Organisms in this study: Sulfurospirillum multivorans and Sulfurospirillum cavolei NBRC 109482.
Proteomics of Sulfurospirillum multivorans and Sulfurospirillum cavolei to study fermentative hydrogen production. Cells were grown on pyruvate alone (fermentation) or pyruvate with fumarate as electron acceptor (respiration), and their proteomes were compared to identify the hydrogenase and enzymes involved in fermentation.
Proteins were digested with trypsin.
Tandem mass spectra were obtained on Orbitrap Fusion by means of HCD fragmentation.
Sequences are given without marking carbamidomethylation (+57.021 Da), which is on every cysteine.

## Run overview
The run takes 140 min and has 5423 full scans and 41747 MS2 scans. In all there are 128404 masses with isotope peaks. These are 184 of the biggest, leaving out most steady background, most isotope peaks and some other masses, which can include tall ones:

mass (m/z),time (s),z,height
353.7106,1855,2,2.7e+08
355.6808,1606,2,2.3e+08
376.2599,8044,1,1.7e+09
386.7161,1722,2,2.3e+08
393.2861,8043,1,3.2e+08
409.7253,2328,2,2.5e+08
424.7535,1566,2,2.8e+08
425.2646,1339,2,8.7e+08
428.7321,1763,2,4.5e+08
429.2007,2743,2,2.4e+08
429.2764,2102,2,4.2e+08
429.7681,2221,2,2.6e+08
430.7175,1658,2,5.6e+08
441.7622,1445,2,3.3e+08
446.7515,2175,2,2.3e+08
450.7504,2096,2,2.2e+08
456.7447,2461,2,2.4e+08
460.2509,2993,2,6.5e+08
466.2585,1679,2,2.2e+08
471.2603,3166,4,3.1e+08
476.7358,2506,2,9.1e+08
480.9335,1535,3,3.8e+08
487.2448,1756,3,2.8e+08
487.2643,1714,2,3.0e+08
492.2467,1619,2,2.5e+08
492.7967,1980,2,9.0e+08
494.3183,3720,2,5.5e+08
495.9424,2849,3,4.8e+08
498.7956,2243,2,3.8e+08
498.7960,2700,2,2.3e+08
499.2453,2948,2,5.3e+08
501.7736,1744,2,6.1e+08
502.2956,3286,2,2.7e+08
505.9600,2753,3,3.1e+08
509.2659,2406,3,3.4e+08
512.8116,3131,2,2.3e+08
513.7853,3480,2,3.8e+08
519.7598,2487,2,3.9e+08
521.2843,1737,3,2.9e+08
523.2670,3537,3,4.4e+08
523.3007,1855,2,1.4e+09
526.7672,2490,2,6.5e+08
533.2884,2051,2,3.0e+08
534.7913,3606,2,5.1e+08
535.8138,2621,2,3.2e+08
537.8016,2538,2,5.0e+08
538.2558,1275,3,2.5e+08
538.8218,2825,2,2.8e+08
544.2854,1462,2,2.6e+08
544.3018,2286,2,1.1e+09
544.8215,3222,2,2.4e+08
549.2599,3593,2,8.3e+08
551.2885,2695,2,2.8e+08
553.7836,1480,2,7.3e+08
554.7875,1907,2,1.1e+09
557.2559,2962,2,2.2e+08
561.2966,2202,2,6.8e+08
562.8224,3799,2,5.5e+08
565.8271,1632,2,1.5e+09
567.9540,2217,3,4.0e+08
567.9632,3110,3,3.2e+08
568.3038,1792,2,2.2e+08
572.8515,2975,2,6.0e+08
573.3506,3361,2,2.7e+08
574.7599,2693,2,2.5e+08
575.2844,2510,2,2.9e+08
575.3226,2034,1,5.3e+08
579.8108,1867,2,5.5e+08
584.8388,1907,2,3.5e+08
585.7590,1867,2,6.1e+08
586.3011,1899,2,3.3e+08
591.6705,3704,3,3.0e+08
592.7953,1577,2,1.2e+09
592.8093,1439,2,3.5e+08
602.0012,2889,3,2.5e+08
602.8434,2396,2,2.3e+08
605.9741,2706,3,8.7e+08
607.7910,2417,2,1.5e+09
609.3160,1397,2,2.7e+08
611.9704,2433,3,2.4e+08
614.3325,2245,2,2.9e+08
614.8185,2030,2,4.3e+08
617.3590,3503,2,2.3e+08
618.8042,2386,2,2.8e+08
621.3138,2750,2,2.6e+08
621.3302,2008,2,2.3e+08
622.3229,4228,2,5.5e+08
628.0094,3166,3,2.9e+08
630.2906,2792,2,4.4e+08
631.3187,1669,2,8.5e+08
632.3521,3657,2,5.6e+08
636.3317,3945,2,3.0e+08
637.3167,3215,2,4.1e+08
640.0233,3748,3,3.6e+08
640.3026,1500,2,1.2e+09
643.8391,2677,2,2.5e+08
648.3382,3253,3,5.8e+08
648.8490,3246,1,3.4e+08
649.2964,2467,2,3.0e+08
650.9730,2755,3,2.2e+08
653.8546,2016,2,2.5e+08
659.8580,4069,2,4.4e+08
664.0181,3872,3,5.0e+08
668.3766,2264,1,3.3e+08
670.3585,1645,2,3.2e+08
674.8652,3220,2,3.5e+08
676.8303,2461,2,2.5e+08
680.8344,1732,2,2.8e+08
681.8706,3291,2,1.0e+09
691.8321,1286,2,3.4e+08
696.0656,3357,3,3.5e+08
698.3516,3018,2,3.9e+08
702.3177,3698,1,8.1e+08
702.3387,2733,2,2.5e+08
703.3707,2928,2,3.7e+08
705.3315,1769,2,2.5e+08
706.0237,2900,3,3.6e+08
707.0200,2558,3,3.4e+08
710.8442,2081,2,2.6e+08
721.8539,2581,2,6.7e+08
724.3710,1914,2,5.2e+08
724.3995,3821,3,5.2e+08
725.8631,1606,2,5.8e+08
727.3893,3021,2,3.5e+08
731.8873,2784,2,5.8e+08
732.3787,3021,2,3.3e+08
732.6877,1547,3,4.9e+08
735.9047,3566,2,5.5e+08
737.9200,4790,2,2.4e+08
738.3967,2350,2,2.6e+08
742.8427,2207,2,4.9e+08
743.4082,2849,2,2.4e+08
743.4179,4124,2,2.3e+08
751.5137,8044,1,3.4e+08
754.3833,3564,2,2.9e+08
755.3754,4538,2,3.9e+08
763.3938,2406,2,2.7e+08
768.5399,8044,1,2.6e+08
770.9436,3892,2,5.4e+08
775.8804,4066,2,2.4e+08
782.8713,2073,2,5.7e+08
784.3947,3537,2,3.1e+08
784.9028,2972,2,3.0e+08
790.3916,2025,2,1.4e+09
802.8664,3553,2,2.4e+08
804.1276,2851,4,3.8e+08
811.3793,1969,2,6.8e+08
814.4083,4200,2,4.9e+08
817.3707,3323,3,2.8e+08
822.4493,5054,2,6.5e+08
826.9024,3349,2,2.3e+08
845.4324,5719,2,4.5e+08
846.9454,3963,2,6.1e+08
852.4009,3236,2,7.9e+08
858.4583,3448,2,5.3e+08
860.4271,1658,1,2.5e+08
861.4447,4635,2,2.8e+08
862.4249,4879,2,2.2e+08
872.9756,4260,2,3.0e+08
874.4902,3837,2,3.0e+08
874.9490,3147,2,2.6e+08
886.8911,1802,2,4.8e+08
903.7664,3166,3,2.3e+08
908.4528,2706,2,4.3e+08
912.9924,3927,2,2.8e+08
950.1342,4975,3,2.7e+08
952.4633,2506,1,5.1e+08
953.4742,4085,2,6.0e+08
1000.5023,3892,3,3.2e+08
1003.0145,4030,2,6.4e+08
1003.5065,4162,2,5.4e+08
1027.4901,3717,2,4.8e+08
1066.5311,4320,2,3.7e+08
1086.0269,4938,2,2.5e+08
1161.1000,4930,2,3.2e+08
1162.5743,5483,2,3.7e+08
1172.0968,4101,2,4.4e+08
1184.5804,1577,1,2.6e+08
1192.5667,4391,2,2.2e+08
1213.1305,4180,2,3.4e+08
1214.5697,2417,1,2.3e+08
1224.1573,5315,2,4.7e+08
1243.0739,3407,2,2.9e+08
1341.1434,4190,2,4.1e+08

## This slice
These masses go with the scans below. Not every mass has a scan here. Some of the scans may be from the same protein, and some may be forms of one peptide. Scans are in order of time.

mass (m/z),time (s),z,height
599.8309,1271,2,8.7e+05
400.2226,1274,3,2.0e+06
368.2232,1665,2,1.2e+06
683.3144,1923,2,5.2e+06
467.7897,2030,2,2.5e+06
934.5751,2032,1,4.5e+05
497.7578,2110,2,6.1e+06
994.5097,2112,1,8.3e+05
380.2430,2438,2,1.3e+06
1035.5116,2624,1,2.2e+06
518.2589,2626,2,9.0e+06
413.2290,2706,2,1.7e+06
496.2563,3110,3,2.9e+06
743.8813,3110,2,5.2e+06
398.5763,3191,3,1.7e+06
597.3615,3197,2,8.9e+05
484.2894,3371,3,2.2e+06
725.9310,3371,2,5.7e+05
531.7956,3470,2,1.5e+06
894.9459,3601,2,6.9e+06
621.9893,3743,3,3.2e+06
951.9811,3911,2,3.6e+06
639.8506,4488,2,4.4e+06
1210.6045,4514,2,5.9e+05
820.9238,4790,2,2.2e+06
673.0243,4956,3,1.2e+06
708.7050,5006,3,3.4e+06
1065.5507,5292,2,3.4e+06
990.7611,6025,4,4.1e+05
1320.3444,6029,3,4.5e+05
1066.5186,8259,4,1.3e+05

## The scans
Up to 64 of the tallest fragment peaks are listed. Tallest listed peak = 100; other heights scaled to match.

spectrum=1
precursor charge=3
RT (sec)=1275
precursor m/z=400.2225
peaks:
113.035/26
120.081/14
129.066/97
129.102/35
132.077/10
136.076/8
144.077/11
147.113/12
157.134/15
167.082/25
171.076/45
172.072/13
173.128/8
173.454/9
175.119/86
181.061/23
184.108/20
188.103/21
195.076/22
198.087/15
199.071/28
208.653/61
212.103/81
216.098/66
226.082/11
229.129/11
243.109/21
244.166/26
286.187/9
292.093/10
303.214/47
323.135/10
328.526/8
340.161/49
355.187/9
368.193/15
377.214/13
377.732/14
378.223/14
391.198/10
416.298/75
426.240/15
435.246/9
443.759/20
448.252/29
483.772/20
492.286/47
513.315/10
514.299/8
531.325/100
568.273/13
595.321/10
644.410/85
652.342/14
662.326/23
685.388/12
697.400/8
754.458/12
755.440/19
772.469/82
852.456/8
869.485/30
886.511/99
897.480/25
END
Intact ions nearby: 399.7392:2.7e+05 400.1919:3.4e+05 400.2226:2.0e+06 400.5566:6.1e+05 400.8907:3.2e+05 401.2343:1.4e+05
Fragment matches: [(175.119, "y1 +R"), (303.214, "y2 +K"), (416.298, "y3 +I"), (208.653, "y3++"), (531.325, "y4 +D"), (644.410, "y5 +I"), (772.469, "y6 +Q"), (886.511, "y7 +N"), (443.759, "y7++"), (492.286, "y8++ +P"), (328.526, "y8+++"), (216.098, "b2 +TN"), (286.187, "y2-NH3"), (513.315, "y4-H2O"), (514.299, "y4-NH3"), (754.458, "y6-H2O"), (755.440, "y6-NH3"), (377.732, "y6-H2O++"), (378.223, "y6-NH3++"), (869.485, "y7-NH3"), (435.246, "y7-NH3++"), (483.772, "y8-NH3++"), (198.087, "b2-H2O"), (199.071, "b2-NH3"), (188.103, "a2"), (184.108, "internal NP-CO"), (212.103, "internal NP"), (243.109, "internal NQ"), (340.161, "internal PNQ"), (568.273, "internal PNQID")]
Proposed sequence: TNPNQIDIKR (very strong)
Source protein: Indolepyruvate oxidoreductase subunit IorA (iorA, A0AA86DXY5)

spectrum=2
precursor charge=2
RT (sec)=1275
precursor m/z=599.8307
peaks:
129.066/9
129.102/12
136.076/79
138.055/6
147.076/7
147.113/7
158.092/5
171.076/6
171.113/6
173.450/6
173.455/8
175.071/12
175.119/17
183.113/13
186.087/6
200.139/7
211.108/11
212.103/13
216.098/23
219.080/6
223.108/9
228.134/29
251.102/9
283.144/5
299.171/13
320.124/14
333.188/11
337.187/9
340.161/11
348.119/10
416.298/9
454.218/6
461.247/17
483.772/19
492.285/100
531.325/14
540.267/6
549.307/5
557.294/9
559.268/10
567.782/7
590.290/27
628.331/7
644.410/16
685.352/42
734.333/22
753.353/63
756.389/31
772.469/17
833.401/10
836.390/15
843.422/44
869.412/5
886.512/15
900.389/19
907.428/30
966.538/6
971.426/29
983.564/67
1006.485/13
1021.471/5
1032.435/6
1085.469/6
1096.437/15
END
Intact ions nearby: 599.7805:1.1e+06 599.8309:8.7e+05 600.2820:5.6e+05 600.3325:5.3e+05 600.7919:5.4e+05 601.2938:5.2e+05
Same neutral mass as scan 1, in a different charge state and at about the same time. The peaks in common include scan 1's b2, y1, y3, y4, y5, y6, y7 and y8++.
Fragment matches: [(175.119, "y1 +R"), (416.298, "y3 +IK"), (531.325, "y4 +D"), (644.410, "y5 +I"), (772.469, "y6 +Q"), (886.512, "y7 +N"), (983.564, "y8 +P"), (492.285, "y8++"), (549.307, "y9++ +N"), (216.098, "b2 +TN"), (158.092, "y1-NH3"), (966.538, "y8-NH3"), (483.772, "y8-NH3++"), (340.161, "internal PNQ")]
Proposed sequence: TNPNQIDIKR (very strong)
Source protein: Indolepyruvate oxidoreductase subunit IorA (iorA, A0AA86DXY5)

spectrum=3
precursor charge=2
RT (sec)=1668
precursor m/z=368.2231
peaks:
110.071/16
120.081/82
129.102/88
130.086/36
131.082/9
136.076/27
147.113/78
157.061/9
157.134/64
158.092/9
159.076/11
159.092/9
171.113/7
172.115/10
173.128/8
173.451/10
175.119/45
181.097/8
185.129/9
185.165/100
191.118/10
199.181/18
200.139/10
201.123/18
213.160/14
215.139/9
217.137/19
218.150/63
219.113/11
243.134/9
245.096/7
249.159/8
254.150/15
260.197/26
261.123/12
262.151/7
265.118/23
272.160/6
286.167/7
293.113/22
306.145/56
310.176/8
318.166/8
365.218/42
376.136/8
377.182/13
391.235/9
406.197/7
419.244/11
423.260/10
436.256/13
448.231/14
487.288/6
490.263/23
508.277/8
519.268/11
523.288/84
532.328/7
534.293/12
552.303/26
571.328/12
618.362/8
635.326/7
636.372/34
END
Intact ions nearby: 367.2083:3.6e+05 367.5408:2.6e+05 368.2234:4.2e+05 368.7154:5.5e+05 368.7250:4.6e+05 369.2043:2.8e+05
Fragment matches: [(147.113, "y1 +K"), (218.150, "y2 +A"), (365.218, "y3 +F"), (436.256, "y4 +A"), (523.288, "y5 +S"), (262.151, "y5++"), (636.372, "y6 +L"), (213.160, "b2 +VL"), (129.102, "y1-H2O"), (130.086, "y1-NH3"), (200.139, "y2-H2O"), (201.123, "y2-NH3"), (618.362, "y6-H2O"), (310.176, "y6-NH3++"), (571.328, "b6-H2O"), (185.165, "a2"), (131.082, "internal SA-CO"), (159.076, "internal SA"), (191.118, "internal AF-CO"), (219.113, "internal AF"), (254.150, "internal LSA-H2O"), (272.160, "internal LSA"), (306.145, "internal SAF"), (377.182, "internal SAFA"), (120.081, "immonium F")]
Proposed sequence: VLSAFAK (very strong)
Source protein: Indolepyruvate oxidoreductase subunit IorA (iorA, A0AA86DXY5)

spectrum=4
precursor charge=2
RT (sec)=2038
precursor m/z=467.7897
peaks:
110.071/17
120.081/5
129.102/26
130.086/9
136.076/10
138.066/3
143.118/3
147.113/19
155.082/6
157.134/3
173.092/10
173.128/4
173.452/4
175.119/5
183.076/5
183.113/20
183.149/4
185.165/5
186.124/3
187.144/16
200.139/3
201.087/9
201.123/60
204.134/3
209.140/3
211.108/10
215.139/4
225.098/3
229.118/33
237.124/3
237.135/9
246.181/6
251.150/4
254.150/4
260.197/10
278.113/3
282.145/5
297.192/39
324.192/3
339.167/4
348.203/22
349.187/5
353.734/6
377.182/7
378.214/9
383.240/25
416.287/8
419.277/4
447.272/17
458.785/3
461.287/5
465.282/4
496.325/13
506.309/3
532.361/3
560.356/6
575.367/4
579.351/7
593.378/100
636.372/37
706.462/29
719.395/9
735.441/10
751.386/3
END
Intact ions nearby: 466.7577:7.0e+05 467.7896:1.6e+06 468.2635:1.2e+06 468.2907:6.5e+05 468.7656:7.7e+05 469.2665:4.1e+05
Fragment matches: [(147.113, "y1 +K"), (246.181, "y2 +V"), (383.240, "y3 +H"), (496.325, "y4 +L"), (593.378, "y5 +P"), (297.192, "y5++"), (706.462, "y6 +L"), (353.734, "y6++"), (229.118, "b2 +EV"), (129.102, "y1-H2O"), (130.086, "y1-NH3"), (211.108, "b2-H2O"), (324.192, "b3-H2O"), (201.123, "a2"), (458.785, "precursor-H2O++"), (209.140, "internal HV-CO"), (237.135, "internal HV"), (251.150, "internal LH"), (348.203, "internal PLH"), (447.272, "internal PLHV"), (461.287, "internal LPLH"), (110.071, "immonium H")]
Proposed sequence: EVLPLHVK (very strong)
Source protein: Dephospho-CoA kinase (coaE, A0AA86DWZ5)
Likely co-fragmented peptide: EAVGYGVIK (2+), giving b2 201.087, y2 260.197, y4 416.287, y5 579.351, y6 636.372, y7 735.441

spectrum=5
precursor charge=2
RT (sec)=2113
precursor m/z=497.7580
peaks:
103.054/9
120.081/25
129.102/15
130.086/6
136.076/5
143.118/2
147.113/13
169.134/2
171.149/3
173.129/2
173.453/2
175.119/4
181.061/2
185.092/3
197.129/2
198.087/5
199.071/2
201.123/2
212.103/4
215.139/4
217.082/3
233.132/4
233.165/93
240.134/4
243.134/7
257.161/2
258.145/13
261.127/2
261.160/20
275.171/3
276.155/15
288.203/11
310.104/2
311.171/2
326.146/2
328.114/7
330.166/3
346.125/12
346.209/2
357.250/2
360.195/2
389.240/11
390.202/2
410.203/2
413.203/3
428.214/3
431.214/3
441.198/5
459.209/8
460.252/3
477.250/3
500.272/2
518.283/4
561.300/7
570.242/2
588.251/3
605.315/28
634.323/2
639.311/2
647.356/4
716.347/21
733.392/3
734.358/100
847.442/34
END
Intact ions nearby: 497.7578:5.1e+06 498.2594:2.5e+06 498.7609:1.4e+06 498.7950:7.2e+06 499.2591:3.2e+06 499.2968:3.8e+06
Fragment matches: [(147.113, "y1 +K"), (276.155, "y2 +E"), (389.240, "y3 +I"), (518.283, "y4 +E"), (605.315, "y5 +S"), (734.358, "y6 +E"), (847.442, "y7 +L"), (261.160, "b2 +FL"), (390.202, "b3 +E"), (129.102, "y1-H2O"), (130.086, "y1-NH3"), (258.145, "y2-H2O"), (500.272, "y4-H2O"), (716.347, "y6-H2O"), (233.165, "a2"), (199.071, "internal ES-H2O"), (215.139, "internal LE-CO"), (217.082, "internal ES"), (243.134, "internal LE"), (328.114, "internal ESE-H2O"), (330.166, "internal LES"), (346.125, "internal ESE"), (459.209, "internal LESE"), (120.081, "immonium F")]
Proposed sequence: FLESEIEK (very strong)
Source protein: Dephospho-CoA kinase (coaE, A0AA86DWZ5)

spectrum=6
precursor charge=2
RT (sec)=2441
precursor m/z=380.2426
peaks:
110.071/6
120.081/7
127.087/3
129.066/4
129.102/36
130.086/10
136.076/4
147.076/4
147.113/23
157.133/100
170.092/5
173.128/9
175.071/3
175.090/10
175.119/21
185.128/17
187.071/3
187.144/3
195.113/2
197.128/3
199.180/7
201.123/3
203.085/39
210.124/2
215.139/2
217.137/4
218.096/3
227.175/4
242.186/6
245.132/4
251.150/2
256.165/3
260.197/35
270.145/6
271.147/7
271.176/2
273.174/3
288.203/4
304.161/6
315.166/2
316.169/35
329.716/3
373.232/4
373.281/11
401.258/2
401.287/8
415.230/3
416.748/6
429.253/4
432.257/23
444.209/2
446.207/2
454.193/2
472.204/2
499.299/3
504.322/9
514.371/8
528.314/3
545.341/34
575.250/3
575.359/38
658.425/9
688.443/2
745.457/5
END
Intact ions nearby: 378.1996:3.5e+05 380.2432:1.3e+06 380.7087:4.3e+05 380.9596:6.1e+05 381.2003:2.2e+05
Fragment matches: [(147.113, "y1 +K"), (260.197, "y2 +L"), (373.281, "y3 +I"), (504.322, "y4 +M"), (575.359, "y5 +A"), (688.443, "y6 +I"), (185.128, "b2 +AI"), (256.165, "b3 +A"), (129.102, "y1-H2O"), (130.086, "y1-NH3"), (242.186, "y2-H2O"), (157.133, "a2"), (316.169, "internal IAM"), (429.253, "internal IAMI")]
Proposed sequence: AIAMILK (very strong)
Source protein: Shikimate dehydrogenase (NADP(+)) (aroE, A0AA86DXG9)

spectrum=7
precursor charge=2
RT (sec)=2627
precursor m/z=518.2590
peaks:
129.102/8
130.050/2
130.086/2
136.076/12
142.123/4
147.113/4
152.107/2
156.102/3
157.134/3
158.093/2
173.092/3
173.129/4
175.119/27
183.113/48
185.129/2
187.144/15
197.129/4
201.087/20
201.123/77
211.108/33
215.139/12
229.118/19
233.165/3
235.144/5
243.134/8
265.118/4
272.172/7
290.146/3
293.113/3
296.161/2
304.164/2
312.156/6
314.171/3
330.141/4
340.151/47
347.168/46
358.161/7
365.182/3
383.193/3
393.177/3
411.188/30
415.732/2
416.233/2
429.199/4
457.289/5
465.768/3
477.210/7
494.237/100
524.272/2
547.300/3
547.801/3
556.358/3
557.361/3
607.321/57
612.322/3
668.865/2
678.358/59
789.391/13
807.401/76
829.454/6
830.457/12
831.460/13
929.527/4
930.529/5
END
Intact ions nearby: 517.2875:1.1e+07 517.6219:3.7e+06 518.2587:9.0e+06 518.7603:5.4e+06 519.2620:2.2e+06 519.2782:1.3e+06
Fragment matches: [(175.119, "y1 +R"), (290.146, "y2 +D"), (347.168, "y3 +G"), (494.237, "y4 +F"), (607.321, "y5 +L"), (304.164, "y5++"), (678.358, "y6 +A"), (807.401, "y7 +E"), (229.118, "b2 +EV"), (358.161, "b3 +E"), (429.199, "b4 +A"), (158.093, "y1-NH3"), (330.141, "y3-NH3"), (477.210, "y4-NH3"), (789.391, "y7-H2O"), (211.108, "b2-H2O"), (340.151, "b3-H2O"), (411.188, "b4-H2O"), (524.272, "b5-H2O"), (201.123, "a2"), (157.134, "internal AL-CO"), (173.092, "internal EA-CO"), (185.129, "internal AL"), (201.087, "internal EA"), (296.161, "internal EAL-H2O"), (314.171, "internal EAL")]
Proposed sequence: EVEALFGDR (very strong)
Source protein: Dephospho-CoA kinase (coaE, A0AA86DWZ5)

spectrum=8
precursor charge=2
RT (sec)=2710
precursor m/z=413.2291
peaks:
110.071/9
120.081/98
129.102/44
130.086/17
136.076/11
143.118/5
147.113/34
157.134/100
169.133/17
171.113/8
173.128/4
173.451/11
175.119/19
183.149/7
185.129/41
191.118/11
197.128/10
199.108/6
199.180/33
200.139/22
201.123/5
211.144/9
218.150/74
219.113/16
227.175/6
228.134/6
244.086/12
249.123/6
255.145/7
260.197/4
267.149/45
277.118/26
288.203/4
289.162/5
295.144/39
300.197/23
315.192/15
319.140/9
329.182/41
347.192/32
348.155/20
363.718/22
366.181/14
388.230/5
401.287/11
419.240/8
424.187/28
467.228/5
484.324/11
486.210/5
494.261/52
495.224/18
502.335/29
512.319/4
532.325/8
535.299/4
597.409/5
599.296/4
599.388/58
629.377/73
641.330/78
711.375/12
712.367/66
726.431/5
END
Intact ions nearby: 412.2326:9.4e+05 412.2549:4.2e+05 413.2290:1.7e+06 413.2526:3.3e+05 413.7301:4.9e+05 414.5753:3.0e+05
Fragment matches: [(147.113, "y1 +K"), (218.150, "y2 +A"), (347.192, "y3 +E"), (494.261, "y4 +F"), (641.330, "y5 +F"), (712.367, "y6 +A"), (185.129, "b2 +LA"), (129.102, "y1-H2O"), (130.086, "y1-NH3"), (200.139, "y2-H2O"), (201.123, "y2-NH3"), (329.182, "y3-H2O"), (157.134, "a2"), (191.118, "internal AF-CO"), (219.113, "internal AF"), (249.123, "internal FE-CO"), (267.149, "internal FF-CO"), (277.118, "internal FE"), (295.144, "internal FF"), (348.155, "internal FEA"), (366.181, "internal AFF"), (424.187, "internal FFE"), (495.224, "internal AFFE"), (120.081, "immonium F")]
Proposed sequence: LAFFEAK (very strong)
Source protein: Shikimate dehydrogenase (NADP(+)) (aroE, A0AA86DXG9)

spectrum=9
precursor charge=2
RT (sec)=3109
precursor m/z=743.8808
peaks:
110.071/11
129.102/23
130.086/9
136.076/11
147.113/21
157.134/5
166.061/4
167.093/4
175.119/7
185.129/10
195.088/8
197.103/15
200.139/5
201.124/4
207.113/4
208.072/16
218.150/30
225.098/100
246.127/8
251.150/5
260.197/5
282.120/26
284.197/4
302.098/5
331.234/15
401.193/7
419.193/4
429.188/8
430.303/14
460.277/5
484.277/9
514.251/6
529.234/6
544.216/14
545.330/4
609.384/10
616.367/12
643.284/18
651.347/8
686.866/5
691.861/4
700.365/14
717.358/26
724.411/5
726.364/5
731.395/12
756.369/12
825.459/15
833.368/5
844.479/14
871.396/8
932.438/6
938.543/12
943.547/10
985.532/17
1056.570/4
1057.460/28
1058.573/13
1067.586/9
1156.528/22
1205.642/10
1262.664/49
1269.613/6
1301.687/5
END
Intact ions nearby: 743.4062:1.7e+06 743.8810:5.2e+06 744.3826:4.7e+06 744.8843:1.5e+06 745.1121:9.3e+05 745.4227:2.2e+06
Fragment matches: [(147.113, "y1 +K"), (218.150, "y2 +A"), (331.234, "y3 +I"), (430.303, "y4 +V"), (545.330, "y5 +D"), (616.367, "y6 +A"), (731.395, "y7 +D"), (844.479, "y8 +I"), (943.547, "y9 +V"), (1058.573, "y10 +D"), (1205.642, "y11 +F"), (1262.664, "y12 +G"), (700.365, "y13++ +H"), (225.098, "b2 +SH"), (282.120, "b3 +G"), (429.188, "b4 +F"), (544.216, "b5 +D"), (643.284, "b6 +V"), (756.369, "b7 +I"), (871.396, "b8 +D"), (1057.460, "b10 +AD"), (529.234, "b10++"), (1156.528, "b11 +V"), (1269.613, "b12 +I"), (129.102, "y1-H2O"), (130.086, "y1-NH3"), (200.139, "y2-H2O"), (201.124, "y2-NH3"), (197.103, "a2"), (401.193, "a4"), (157.134, "internal IA-CO"), (167.093, "internal HG-CO"), (185.129, "internal IA"), (195.088, "internal HG"), (284.197, "internal VIA"), (302.098, "internal DAD"), (419.193, "internal GFDV"), (110.071, "immonium H")]
Proposed sequence: SHGFDVIDADVIAK (very strong)
Source protein: Dephospho-CoA kinase (coaE, A0AA86DWZ5)

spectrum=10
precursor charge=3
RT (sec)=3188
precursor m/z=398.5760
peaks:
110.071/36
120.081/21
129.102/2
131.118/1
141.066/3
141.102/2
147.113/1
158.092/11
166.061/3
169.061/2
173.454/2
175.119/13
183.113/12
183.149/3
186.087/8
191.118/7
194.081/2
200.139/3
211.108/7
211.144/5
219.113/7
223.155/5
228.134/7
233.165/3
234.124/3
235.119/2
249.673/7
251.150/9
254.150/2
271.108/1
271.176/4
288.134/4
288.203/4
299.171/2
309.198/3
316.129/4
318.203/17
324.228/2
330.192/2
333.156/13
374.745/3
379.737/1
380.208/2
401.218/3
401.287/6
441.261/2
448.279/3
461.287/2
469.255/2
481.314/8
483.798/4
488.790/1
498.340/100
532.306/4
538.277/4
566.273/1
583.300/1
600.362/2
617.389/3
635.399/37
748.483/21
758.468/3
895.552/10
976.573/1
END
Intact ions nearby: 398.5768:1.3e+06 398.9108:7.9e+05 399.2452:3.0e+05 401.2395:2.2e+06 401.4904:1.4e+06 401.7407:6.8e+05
Fragment matches: [(175.119, "y1 +R"), (288.203, "y2 +I"), (401.287, "y3 +L"), (498.340, "y4 +P"), (249.673, "y4++"), (635.399, "y5 +H"), (318.203, "y5++"), (748.483, "y6 +L"), (374.745, "y6++"), (895.552, "y7 +F"), (448.279, "y7++"), (483.798, "y8++ +A"), (228.134, "b2 +LN"), (299.171, "b3 +A"), (158.092, "y1-NH3"), (481.314, "y4-NH3"), (532.306, "y9-NH3++"), (211.108, "b2-NH3"), (200.139, "a2"), (271.176, "a3"), (183.149, "internal PL-CO"), (186.087, "internal NA"), (191.118, "internal AF-CO"), (211.144, "internal PL"), (219.113, "internal AF"), (223.155, "internal LH-CO"), (235.119, "internal HP"), (251.150, "internal LH"), (324.228, "internal PLI"), (333.156, "internal NAF"), (461.287, "internal LHPL"), (469.255, "internal AFLH"), (110.071, "immonium H"), (120.081, "immonium F")]
Proposed sequence: LNAFLHPLIR (very strong)
Source protein: Dephospho-CoA kinase (coaE, A0AA86DWZ5)

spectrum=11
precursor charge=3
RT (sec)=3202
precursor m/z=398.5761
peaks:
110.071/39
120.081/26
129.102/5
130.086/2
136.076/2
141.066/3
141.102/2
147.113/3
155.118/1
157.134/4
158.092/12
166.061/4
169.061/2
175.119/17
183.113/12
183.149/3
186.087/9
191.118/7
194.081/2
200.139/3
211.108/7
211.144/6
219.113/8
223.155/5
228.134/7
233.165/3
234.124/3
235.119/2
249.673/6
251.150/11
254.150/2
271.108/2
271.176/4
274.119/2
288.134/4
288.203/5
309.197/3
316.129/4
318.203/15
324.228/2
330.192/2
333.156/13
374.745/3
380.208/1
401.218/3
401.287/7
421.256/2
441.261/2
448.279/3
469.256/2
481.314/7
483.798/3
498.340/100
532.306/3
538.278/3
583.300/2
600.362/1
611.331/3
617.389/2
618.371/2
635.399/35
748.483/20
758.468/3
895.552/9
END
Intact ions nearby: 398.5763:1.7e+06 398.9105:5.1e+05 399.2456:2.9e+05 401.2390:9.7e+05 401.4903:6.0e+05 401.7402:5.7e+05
Same precursor as scan 10 and at about the same time. The peaks in common include that scan's y4++, y5, y5++, y6, y6++, y7, y7++ and y8++.
Fragment matches: [(175.119, "y1 +R"), (288.203, "y2 +I"), (401.287, "y3 +L"), (498.340, "y4 +P"), (249.673, "y4++"), (635.399, "y5 +H"), (318.203, "y5++"), (748.483, "y6 +L"), (374.745, "y6++"), (895.552, "y7 +F"), (448.279, "y7++"), (483.798, "y8++ +A"), (228.134, "b2 +LN"), (158.092, "y1-NH3"), (481.314, "y4-NH3"), (618.371, "y5-NH3"), (532.306, "y9-NH3++"), (211.108, "b2-NH3"), (200.139, "a2"), (271.176, "a3"), (183.149, "internal PL-CO"), (186.087, "internal NA"), (191.118, "internal AF-CO"), (211.144, "internal PL"), (219.113, "internal AF"), (223.155, "internal LH-CO"), (235.119, "internal HP"), (251.150, "internal LH"), (324.228, "internal PLI"), (333.156, "internal NAF"), (469.256, "internal AFLH"), (110.071, "immonium H"), (120.081, "immonium F")]
Proposed sequence: LNAFLHPLIR (very strong)
Source protein: Dephospho-CoA kinase (coaE, A0AA86DWZ5)

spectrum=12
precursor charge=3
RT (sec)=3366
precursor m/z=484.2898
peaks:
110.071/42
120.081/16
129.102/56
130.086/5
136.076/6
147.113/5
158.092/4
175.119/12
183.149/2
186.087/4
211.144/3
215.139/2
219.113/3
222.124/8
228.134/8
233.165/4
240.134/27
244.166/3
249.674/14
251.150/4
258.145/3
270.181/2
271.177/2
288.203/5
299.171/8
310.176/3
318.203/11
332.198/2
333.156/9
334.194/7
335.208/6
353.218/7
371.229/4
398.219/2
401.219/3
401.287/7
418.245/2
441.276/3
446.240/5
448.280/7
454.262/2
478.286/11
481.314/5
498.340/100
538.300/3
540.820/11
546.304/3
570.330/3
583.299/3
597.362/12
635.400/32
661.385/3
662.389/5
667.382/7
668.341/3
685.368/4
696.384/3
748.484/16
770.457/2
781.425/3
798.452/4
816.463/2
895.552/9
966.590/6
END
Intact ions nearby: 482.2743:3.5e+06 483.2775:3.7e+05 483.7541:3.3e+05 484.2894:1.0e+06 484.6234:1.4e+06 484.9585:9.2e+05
Relative to scan 11, the neutral mass is about 257.14 Da heavier. The peaks in common include that scan's y3, y4, y4++, y5, y5++, y6, y7 and y7++.
Fragment matches: [(175.119, "y1 +R"), (288.203, "y2 +I"), (401.287, "y3 +L"), (498.340, "y4 +P"), (249.674, "y4++"), (635.400, "y5 +H"), (318.203, "y5++"), (748.484, "y6 +L"), (895.552, "y7 +F"), (448.280, "y7++"), (966.590, "y8 +A"), (540.820, "y9++ +N"), (597.362, "y10++ +L"), (441.276, "y11+++ +K"), (258.145, "b2 +EK"), (371.229, "b3 +L"), (816.463, "b7"), (158.092, "y1-NH3"), (271.177, "y2-NH3"), (481.314, "y4-NH3"), (240.134, "b2-H2O"), (353.218, "b3-H2O"), (538.300, "b5-H2O"), (685.368, "b6-H2O"), (798.452, "b7-H2O"), (478.286, "precursor-H2O+++"), (183.149, "internal PL-CO"), (186.087, "internal NA"), (211.144, "internal PL"), (219.113, "internal AF"), (228.134, "internal LN"), (251.150, "internal LH"), (299.171, "internal LNA"), (332.198, "internal AFL"), (333.156, "internal NAF"), (398.219, "internal FLH"), (446.240, "internal LNAF"), (110.071, "immonium H"), (120.081, "immonium F")]
Proposed sequence: EKLNAFLHPLIR (very strong)
Source protein: Dephospho-CoA kinase (coaE, A0AA86DWZ5)

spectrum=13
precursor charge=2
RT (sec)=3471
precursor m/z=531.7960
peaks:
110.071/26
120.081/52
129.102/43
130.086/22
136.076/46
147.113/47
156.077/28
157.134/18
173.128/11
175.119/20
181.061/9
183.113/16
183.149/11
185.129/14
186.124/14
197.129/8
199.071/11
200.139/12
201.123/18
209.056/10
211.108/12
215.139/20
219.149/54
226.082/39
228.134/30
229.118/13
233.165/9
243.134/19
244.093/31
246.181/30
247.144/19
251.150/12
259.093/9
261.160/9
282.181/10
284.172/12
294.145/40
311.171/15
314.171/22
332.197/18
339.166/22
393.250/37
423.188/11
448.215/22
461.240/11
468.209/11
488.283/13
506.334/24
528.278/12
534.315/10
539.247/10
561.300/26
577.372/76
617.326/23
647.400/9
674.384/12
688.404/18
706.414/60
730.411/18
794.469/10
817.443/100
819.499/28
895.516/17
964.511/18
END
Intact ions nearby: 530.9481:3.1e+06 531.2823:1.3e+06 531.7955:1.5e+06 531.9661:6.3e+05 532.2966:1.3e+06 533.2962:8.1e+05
Fragment matches: [(147.113, "y1 +K"), (246.181, "y2 +V"), (393.250, "y3 +F"), (506.334, "y4 +L"), (577.372, "y5 +A"), (706.414, "y6 +E"), (819.499, "y7 +L"), (244.093, "b2 +EN"), (129.102, "y1-H2O"), (130.086, "y1-NH3"), (688.404, "y6-H2O"), (226.082, "b2-H2O"), (339.166, "b3-H2O"), (468.209, "b4-H2O"), (539.247, "b5-H2O"), (314.171, "internal LEA"), (332.197, "internal ALF"), (461.240, "internal EALF"), (120.081, "immonium F")]
Proposed sequence: ENLEALFVK (very strong)
Source protein: Indolepyruvate oxidoreductase subunit IorA (iorA, A0AA86DXY5)

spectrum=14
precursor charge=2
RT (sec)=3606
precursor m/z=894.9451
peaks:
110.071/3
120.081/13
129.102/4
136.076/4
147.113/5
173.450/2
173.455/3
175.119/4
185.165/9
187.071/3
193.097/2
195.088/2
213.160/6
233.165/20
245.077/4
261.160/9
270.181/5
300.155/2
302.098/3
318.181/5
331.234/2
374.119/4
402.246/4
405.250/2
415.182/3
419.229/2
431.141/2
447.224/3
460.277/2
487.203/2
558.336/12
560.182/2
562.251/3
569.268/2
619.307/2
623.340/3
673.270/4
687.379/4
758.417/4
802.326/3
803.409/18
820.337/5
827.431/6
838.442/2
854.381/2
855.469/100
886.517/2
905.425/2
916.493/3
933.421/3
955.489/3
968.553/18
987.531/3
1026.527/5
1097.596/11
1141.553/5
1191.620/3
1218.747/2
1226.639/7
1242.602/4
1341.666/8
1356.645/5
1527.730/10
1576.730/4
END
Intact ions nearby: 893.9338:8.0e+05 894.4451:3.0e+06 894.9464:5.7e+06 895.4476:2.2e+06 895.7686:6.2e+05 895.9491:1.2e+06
Fragment matches: [(147.113, "y1 +K"), (331.234, "y3 +AI"), (460.277, "y4 +E"), (623.340, "y5 +Y"), (827.431, "y7 +GF"), (955.489, "y8 +Q"), (1026.527, "y9 +A"), (1141.553, "y10 +D"), (1242.602, "y11 +T"), (1356.645, "y12 +N"), (1576.730, "y14 +GY"), (213.160, "b2 +VI"), (270.181, "b3 +G"), (129.102, "y1-H2O"), (185.165, "a2"), (120.081, "immonium F"), (136.076, "immonium Y")]
Proposed sequence: VIGYNTDAQGFYEAIK (very strong)
Source protein: Shikimate dehydrogenase (NADP(+)) (aroE, A0AA86DXG9)
Likely co-fragmented peptide: FLGEDEELPAEGVNIR (2+), giving y1 175.119, b2 261.160, b3 318.181, y3 402.246, b4 447.224, y5 558.336, b5 562.251, y6 687.379, y7 758.417, b7 820.337, y8 855.469, b8 933.421, y9 968.553, y10 1097.596, y11 1226.639, y12 1341.666, y14 1527.730

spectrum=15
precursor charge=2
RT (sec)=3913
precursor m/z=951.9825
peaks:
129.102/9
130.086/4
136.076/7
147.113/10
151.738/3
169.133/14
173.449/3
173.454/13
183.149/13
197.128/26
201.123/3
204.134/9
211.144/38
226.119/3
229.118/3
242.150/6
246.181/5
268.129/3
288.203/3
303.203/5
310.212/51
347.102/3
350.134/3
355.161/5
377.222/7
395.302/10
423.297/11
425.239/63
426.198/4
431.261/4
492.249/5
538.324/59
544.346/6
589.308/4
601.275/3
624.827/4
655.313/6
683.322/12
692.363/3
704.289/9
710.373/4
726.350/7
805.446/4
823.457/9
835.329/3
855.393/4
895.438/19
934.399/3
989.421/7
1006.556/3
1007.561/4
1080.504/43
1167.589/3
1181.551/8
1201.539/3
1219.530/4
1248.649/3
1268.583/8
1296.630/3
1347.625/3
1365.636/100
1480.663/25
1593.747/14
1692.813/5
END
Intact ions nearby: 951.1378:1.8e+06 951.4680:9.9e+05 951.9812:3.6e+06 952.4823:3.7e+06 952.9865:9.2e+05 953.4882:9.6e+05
Fragment matches: [(147.113, "y1 +K"), (246.181, "y2 +V"), (377.222, "y3 +M"), (492.249, "y4 +D"), (655.313, "y5 +Y"), (726.350, "y6 +A"), (855.393, "y7 +E"), (1080.504, "y9 +PQ"), (1181.551, "y10 +T"), (1268.583, "y11 +S"), (1365.636, "y12 +P"), (683.322, "y12++"), (1480.663, "y13 +D"), (1593.747, "y14 +L"), (1692.813, "y15 +V"), (895.438, "y16++ +P"), (211.144, "b2 +IP"), (310.212, "b3 +V"), (423.297, "b4 +L"), (538.324, "b5 +D"), (823.457, "b8 +PST"), (1248.649, "b12"), (129.102, "y1-H2O"), (130.086, "y1-NH3"), (1347.625, "y12-H2O"), (805.446, "b8-H2O"), (183.149, "a2"), (395.302, "a4"), (169.133, "internal PV-CO"), (197.128, "internal PV"), (226.119, "internal PQ"), (350.134, "internal AYD"), (355.161, "internal PQE"), (425.239, "internal PVLD"), (426.198, "internal PQEA"), (704.289, "internal PQEAYD"), (136.076, "immonium Y")]
Proposed sequence: IPVLDPSTPQEAYDMVK (very strong)
Source protein: Indolepyruvate oxidoreductase subunit IorA (iorA, A0AA86DXY5)
Likely co-fragmented peptide: LDQEKVDDEQLQLECGEYILQVGK (3+), giving y2 204.134, b2 229.118, y3 303.203, y4 431.261, y5 544.346, y9 1006.556

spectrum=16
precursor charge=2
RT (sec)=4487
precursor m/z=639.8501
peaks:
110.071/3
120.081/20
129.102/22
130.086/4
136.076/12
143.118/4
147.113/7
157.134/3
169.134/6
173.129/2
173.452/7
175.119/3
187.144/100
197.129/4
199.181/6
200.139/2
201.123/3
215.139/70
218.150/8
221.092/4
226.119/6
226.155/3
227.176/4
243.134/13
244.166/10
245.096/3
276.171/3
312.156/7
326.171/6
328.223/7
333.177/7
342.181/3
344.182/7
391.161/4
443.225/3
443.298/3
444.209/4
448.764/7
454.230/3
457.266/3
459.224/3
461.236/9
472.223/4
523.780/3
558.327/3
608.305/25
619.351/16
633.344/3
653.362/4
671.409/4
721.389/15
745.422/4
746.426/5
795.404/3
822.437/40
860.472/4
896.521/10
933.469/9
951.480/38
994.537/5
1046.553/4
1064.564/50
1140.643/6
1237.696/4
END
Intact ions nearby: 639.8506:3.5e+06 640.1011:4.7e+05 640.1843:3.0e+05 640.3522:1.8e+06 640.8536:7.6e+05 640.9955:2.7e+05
Fragment matches: [(147.113, "y1 +K"), (218.150, "y2 +A"), (333.177, "y3 +D"), (461.236, "y4 +Q"), (608.305, "y5 +F"), (721.389, "y6 +L"), (822.437, "y7 +T"), (951.480, "y8 +E"), (1064.564, "y9 +L"), (215.139, "b2 +TL"), (328.223, "b3 +L"), (457.266, "b4 +E"), (129.102, "y1-H2O"), (130.086, "y1-NH3"), (200.139, "y2-H2O"), (201.123, "y2-NH3"), (443.225, "y4-H2O"), (444.209, "y4-NH3"), (933.469, "y8-H2O"), (1046.553, "y9-H2O"), (523.780, "y9-H2O++"), (197.129, "b2-H2O"), (187.144, "a2"), (199.181, "internal LL-CO"), (227.176, "internal LL"), (243.134, "internal LE"), (326.171, "internal LET-H2O"), (344.182, "internal LET"), (391.161, "internal FQD"), (120.081, "immonium F")]
Proposed sequence: TLLETLFQDAK (very strong)
Source protein: Shikimate dehydrogenase (NADP(+)) (aroE, A0AA86DXG9)

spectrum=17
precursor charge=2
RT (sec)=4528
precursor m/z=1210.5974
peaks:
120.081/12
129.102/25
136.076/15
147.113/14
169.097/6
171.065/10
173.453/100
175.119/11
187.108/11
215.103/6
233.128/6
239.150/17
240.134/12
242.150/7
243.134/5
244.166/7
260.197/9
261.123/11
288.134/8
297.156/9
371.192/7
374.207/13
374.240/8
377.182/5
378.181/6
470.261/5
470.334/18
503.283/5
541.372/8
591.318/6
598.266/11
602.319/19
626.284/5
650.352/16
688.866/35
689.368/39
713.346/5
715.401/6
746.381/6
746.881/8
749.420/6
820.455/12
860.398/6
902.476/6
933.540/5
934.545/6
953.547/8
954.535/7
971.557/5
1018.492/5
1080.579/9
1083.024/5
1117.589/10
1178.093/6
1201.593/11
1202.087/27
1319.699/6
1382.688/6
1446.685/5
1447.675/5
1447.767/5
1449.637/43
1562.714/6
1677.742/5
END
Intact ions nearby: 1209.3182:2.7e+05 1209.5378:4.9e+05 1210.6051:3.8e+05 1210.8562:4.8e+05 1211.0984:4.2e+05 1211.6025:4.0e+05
Fragment matches: [(147.113, "y1 +K"), (378.181, "y3 +AC"), (598.266, "y5 +GY"), (1449.637, "y12"), (1562.714, "y13 +I"), (1677.742, "y14 +D"), (971.557, "b8"), (129.102, "y1-H2O"), (239.150, "b2-H2O"), (240.134, "b2-NH3"), (953.547, "b8-H2O"), (954.535, "b8-NH3"), (1201.593, "precursor-H2O++"), (1202.087, "precursor-NH3++"), (374.207, "internal PYI"), (602.319, "internal PYIID"), (715.401, "internal PYIIDI"), (120.081, "immonium F"), (136.076, "immonium Y")]
Proposed sequence: QKPYIIDIPLYFESDGYACK (strong)
Source protein: Dephospho-CoA kinase (coaE, A0AA86DWZ5)

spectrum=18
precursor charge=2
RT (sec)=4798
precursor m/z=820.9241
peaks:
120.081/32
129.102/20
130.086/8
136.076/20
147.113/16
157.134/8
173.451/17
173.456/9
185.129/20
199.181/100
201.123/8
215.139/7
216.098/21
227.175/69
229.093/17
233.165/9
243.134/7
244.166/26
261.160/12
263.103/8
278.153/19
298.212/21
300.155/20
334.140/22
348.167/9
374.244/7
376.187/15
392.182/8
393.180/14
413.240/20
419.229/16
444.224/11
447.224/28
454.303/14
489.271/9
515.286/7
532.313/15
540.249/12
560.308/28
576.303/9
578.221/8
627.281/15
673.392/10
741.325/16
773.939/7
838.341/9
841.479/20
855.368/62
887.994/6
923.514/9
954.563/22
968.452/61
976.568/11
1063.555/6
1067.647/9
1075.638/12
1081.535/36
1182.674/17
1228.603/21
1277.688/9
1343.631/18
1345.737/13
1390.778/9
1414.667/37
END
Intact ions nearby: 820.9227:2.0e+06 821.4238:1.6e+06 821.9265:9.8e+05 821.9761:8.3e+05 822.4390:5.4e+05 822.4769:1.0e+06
Fragment matches: [(147.113, "y1 +K"), (278.153, "y2 +M"), (393.180, "y3 +D"), (540.249, "y4 +F"), (627.281, "y5 +S"), (741.325, "y6 +N"), (855.368, "y7 +N"), (968.452, "y8 +I"), (1081.535, "y9 +L"), (1228.603, "y10 +F"), (1343.631, "y11 +D"), (1414.667, "y12 +A"), (227.175, "b2 +IL"), (298.212, "b3 +A"), (413.240, "b4 +D"), (560.308, "b5 +F"), (673.392, "b6 +L"), (129.102, "y1-H2O"), (130.086, "y1-NH3"), (838.341, "y7-NH3"), (199.181, "a2"), (532.313, "a5"), (157.134, "internal LA-CO"), (185.129, "internal LA"), (229.093, "internal NN"), (233.165, "internal FL-CO"), (261.160, "internal FL"), (263.103, "internal DF"), (300.155, "internal LAD"), (334.140, "internal ADF"), (374.244, "internal FLI"), (376.187, "internal DFL"), (447.224, "internal LADF"), (489.271, "internal DFLI"), (120.081, "immonium F")]
Proposed sequence: ILADFLINNSFDMK (very strong)
Source protein: Dephospho-CoA kinase (coaE, A0AA86DWZ5)

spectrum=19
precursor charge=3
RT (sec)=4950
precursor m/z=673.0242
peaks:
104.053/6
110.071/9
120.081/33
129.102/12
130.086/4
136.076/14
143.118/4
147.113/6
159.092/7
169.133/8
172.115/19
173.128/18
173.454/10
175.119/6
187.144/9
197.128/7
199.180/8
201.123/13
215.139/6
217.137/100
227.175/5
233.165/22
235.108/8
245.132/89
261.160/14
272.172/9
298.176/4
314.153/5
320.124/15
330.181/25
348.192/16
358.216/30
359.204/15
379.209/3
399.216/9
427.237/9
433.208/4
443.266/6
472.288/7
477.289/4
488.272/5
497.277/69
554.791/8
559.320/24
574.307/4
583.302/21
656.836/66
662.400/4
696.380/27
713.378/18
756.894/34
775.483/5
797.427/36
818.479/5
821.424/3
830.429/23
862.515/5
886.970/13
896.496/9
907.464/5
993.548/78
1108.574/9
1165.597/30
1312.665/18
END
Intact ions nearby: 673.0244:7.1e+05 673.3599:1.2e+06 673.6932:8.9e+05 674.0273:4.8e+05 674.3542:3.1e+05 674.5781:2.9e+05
Fragment matches: [(175.119, "y1 +R"), (272.172, "y2 +P"), (359.204, "y3 +S"), (472.288, "y4 +I"), (559.320, "y5 +S"), (696.380, "y6 +H"), (797.427, "y7 +T"), (399.216, "y7++"), (896.496, "y8 +V"), (993.548, "y9 +P"), (497.277, "y9++"), (1108.574, "y10 +D"), (554.791, "y10++"), (1165.597, "y11 +G"), (583.302, "y11++"), (1312.665, "y12 +F"), (656.836, "y12++"), (713.378, "y13++ +I"), (756.894, "y14++ +S"), (830.429, "y15++ +F"), (886.970, "y16++ +L"), (245.132, "b2 +ML"), (358.216, "b3 +L"), (488.272, "y9-H2O++"), (821.424, "y15-H2O++"), (574.307, "b5-H2O"), (217.137, "a2"), (169.133, "internal PV-CO"), (173.128, "internal SI-CO"), (197.128, "internal PV"), (199.180, "internal LL-CO"), (201.123, "internal SI"), (227.175, "internal LL"), (233.165, "internal LF-CO"), (235.108, "internal FS"), (261.160, "internal LF"), (298.176, "internal PVT"), (320.124, "internal FGD"), (330.181, "internal LFS-H2O"), (348.192, "internal LFS"), (433.208, "internal IFGD"), (104.053, "immonium M"), (110.071, "immonium H"), (120.081, "immonium F")]
Proposed sequence: MLLFSIFGDPVTHSISPR (very strong)
Source protein: Shikimate dehydrogenase (NADP(+)) (aroE, A0AA86DXG9)

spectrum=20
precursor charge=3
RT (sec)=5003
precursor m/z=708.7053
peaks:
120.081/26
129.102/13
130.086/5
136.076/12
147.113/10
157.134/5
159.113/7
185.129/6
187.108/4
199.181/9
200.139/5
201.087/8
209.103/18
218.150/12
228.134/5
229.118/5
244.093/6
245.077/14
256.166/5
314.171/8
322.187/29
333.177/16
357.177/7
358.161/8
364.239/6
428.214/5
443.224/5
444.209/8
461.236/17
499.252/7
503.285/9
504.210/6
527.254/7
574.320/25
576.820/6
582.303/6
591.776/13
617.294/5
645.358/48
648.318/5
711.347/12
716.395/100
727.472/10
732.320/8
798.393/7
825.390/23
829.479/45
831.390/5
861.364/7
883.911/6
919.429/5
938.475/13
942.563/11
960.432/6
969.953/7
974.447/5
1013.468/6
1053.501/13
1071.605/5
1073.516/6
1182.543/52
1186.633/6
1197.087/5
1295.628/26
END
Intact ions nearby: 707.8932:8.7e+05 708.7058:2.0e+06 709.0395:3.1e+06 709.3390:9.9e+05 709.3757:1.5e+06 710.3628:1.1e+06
Fragment matches: [(147.113, "y1 +K"), (218.150, "y2 +A"), (333.177, "y3 +D"), (461.236, "y4 +Q"), (574.320, "y5 +L"), (645.358, "y6 +A"), (716.395, "y7 +A"), (829.479, "y8 +I"), (942.563, "y9 +L"), (1071.605, "y10 +E"), (1186.633, "y11 +D"), (209.103, "b2 +AH"), (322.187, "b3 +I"), (582.303, "b5 +PY"), (711.347, "b6 +E"), (825.390, "b7 +N"), (938.475, "b8 +L"), (1053.501, "b9 +D"), (527.254, "b9++"), (1182.543, "b10 +E"), (591.776, "b10++"), (1295.628, "b11 +L"), (648.318, "b11++"), (129.102, "y1-H2O"), (130.086, "y1-NH3"), (200.139, "y2-H2O"), (443.224, "y4-H2O"), (444.209, "y4-NH3"), (157.134, "internal IA-CO"), (185.129, "internal IA"), (228.134, "internal NL"), (229.118, "internal LD"), (244.093, "internal EN"), (245.077, "internal DE"), (256.166, "internal IAA"), (357.177, "internal ENL"), (358.161, "internal LDE"), (428.214, "internal ALQD"), (504.210, "internal PYEN"), (617.294, "internal PYENL"), (732.320, "internal PYENLD"), (136.076, "immonium Y")]
Proposed sequence: AHIPYENLDELIAALQDAK (very strong)
Source protein: Uncharacterized protein (SMUL_1646, A0AA86AMC7)

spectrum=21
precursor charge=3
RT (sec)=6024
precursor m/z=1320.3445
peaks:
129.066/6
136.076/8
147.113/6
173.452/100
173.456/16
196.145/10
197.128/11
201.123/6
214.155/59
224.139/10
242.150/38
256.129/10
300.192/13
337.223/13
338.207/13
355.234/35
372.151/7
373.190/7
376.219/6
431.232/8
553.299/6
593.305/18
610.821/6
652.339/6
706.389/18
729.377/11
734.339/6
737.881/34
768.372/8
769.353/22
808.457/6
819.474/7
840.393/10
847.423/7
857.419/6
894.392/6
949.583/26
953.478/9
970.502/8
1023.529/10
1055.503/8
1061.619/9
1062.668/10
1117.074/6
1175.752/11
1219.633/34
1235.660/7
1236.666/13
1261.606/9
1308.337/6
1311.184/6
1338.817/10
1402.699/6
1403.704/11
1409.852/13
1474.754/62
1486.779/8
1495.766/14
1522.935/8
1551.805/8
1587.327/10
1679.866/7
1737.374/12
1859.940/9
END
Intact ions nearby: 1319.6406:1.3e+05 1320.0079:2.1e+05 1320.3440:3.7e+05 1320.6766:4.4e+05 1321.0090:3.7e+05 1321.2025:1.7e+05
Fragment matches: [(147.113, "y1 +K"), (593.305, "y5"), (706.389, "y6 +L"), (819.474, "y7 +I"), (1219.633, "y11"), (1474.754, "y14 +PGT"), (737.881, "y14++"), (1402.699, "y27++"), (242.150, "b2 +QI"), (355.234, "b3 +L"), (857.419, "b8"), (970.502, "b9 +I"), (224.139, "b2-H2O"), (337.223, "b3-H2O"), (338.207, "b3-NH3"), (768.372, "b7-H2O"), (769.353, "b7-NH3"), (840.393, "b8-NH3"), (953.478, "b9-NH3"), (1023.529, "b10-H2O"), (214.155, "a2"), (201.123, "internal LS"), (256.129, "internal PGT"), (372.151, "internal GNEA"), (136.076, "immonium Y")]
Proposed sequence: QILMGNEAIALGLIHSGVDMLSGYPGTPSSEILGNFQK selected as M+1 (moderate) / QILMGNEAIALGLIHAGVDM[+15.9949]ISGYPGTPSSEILGNFQK selected as M+1 (very weak)
Source protein: Indolepyruvate oxidoreductase subunit IorA (iorA, A0AA86DXY5), if the peptide is right

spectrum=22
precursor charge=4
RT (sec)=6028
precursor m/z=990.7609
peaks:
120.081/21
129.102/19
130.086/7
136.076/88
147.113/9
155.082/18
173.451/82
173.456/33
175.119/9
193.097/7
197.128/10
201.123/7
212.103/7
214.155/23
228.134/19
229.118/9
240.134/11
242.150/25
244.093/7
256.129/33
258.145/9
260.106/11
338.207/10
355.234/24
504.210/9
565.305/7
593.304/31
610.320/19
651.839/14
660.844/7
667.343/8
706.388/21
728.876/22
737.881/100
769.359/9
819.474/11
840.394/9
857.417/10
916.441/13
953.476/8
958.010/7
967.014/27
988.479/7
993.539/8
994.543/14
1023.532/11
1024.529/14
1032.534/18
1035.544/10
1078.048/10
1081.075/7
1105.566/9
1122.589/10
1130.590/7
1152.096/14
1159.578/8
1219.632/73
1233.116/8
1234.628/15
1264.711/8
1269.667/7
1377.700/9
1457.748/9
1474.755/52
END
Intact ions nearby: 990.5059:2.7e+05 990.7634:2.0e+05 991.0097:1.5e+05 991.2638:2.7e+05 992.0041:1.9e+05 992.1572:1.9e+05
Fragment matches: [(147.113, "y1 +K"), (593.304, "y5"), (706.388, "y6 +L"), (819.474, "y7 +I"), (1035.544, "y9 +SE"), (1219.632, "y11 +PS"), (610.320, "y11++"), (660.844, "y12++ +T"), (1377.700, "y13 +G"), (1474.755, "y14 +P"), (737.881, "y14++"), (242.150, "b2 +QI"), (355.234, "b3 +L"), (857.417, "b8"), (967.014, "b19++"), (1032.534, "b20++ +M"), (129.102, "y1-H2O"), (130.086, "y1-NH3"), (258.145, "y2-NH3"), (651.839, "y12-H2O++"), (728.876, "y14-H2O++"), (338.207, "b3-NH3"), (769.359, "b7-NH3"), (840.394, "b8-NH3"), (953.476, "b9-NH3"), (1023.532, "b10-H2O"), (958.010, "b19-H2O++"), (1152.096, "b23-H2O++"), (214.155, "a2"), (155.082, "internal PG"), (201.123, "internal LS"), (244.093, "internal NE"), (256.129, "internal PGT"), (120.081, "immonium F"), (136.076, "immonium Y"), (1024.529, "b10-H2O iso1")]
Proposed sequence: QILMGNEAIALGLIHSGVDMLSGYPGTPSSEILGNFQK selected as M+2 (strong)
Source protein: Indolepyruvate oxidoreductase subunit IorA (iorA, A0AA86DXY5)

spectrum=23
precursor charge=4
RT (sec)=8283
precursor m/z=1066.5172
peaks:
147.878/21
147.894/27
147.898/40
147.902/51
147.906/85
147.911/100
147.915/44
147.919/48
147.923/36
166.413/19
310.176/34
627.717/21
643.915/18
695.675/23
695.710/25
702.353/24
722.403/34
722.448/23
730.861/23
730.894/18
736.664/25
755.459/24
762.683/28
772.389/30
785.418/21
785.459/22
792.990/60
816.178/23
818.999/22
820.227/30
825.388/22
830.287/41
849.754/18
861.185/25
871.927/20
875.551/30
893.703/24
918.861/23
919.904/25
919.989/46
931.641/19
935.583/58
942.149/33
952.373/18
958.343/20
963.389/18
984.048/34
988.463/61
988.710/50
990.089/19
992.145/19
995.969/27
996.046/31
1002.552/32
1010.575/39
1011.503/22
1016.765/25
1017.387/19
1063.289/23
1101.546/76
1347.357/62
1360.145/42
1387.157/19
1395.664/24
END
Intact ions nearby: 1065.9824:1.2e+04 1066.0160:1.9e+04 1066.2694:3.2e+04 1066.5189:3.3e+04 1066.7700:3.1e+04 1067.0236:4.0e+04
Fragment matches: nothing assigned
Proposed sequence: none found

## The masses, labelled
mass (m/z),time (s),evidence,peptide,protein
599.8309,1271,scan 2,TNPNQIDIKR,iorA
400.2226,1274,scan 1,TNPNQIDIKR,iorA
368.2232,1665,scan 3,VLSAFAK,iorA
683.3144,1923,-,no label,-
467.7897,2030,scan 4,EVLPLHVK,coaE
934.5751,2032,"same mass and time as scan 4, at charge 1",EVLPLHVK,coaE
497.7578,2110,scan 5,FLESEIEK,coaE
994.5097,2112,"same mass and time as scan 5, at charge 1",FLESEIEK,coaE
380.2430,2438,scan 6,AIAMILK,aroE
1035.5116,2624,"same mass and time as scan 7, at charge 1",EVEALFGDR,coaE
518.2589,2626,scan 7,EVEALFGDR,coaE
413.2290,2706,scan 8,LAFFEAK,aroE
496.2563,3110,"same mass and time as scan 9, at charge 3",SHGFDVIDADVIAK,coaE
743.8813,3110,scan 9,SHGFDVIDADVIAK,coaE
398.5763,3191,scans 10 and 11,LNAFLHPLIR,coaE
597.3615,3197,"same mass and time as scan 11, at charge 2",LNAFLHPLIR,coaE
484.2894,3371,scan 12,EKLNAFLHPLIR,coaE
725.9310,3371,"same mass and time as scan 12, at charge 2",EKLNAFLHPLIR,coaE
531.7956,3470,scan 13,ENLEALFVK,iorA
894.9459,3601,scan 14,VIGYNTDAQGFYEAIK,aroE
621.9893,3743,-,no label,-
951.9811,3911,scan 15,IPVLDPSTPQEAYDMVK,iorA
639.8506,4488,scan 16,TLLETLFQDAK,aroE
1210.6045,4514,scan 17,QKPYIIDIPLYFESDGYACK,coaE
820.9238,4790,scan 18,ILADFLINNSFDMK,coaE
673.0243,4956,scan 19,MLLFSIFGDPVTHSISPR,aroE
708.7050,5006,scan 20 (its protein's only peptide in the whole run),AHIPYENLDELIAALQDAK,Uncharacterized protein (A0AA86AMC7) (rests on one peptide)
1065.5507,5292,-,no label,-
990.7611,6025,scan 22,QILMGNEAIALGLIHSGVDMLSGYPGTPSSEILGNFQK selected as M+2,iorA
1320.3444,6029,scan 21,QILMGNEAIALGLIHSGVDMLSGYPGTPSSEILGNFQK selected as M+1 (uncertain),"iorA, if the peptide is right"
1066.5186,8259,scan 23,no label,-

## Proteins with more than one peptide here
- Scans 1, 2, 3, 13, 15 and 22: 5 peptides of Indolepyruvate oxidoreductase subunit IorA (iorA, A0AA86DXY5). These scans cover residues 3-40, 130-146, 276-284, 326-332 and 472-481 of its 600 residues. Scan 21 may belong here too.
- Scans 4, 5, 7, 9, 10, 11, 12, 17 and 18: 8 peptides of Dephospho-CoA kinase (coaE, A0AA86DWZ5). These scans cover residues 26-56, 80-91, 105-124 and 166-187 of its 201 residues.
- Scans 6, 8, 14, 16 and 19: 5 peptides of Shikimate dehydrogenase (NADP(+)) (aroE, A0AA86DXG9). These scans cover residues 1-18, 93-108, 127-133, 149-155 and 191-201 of its 263 residues.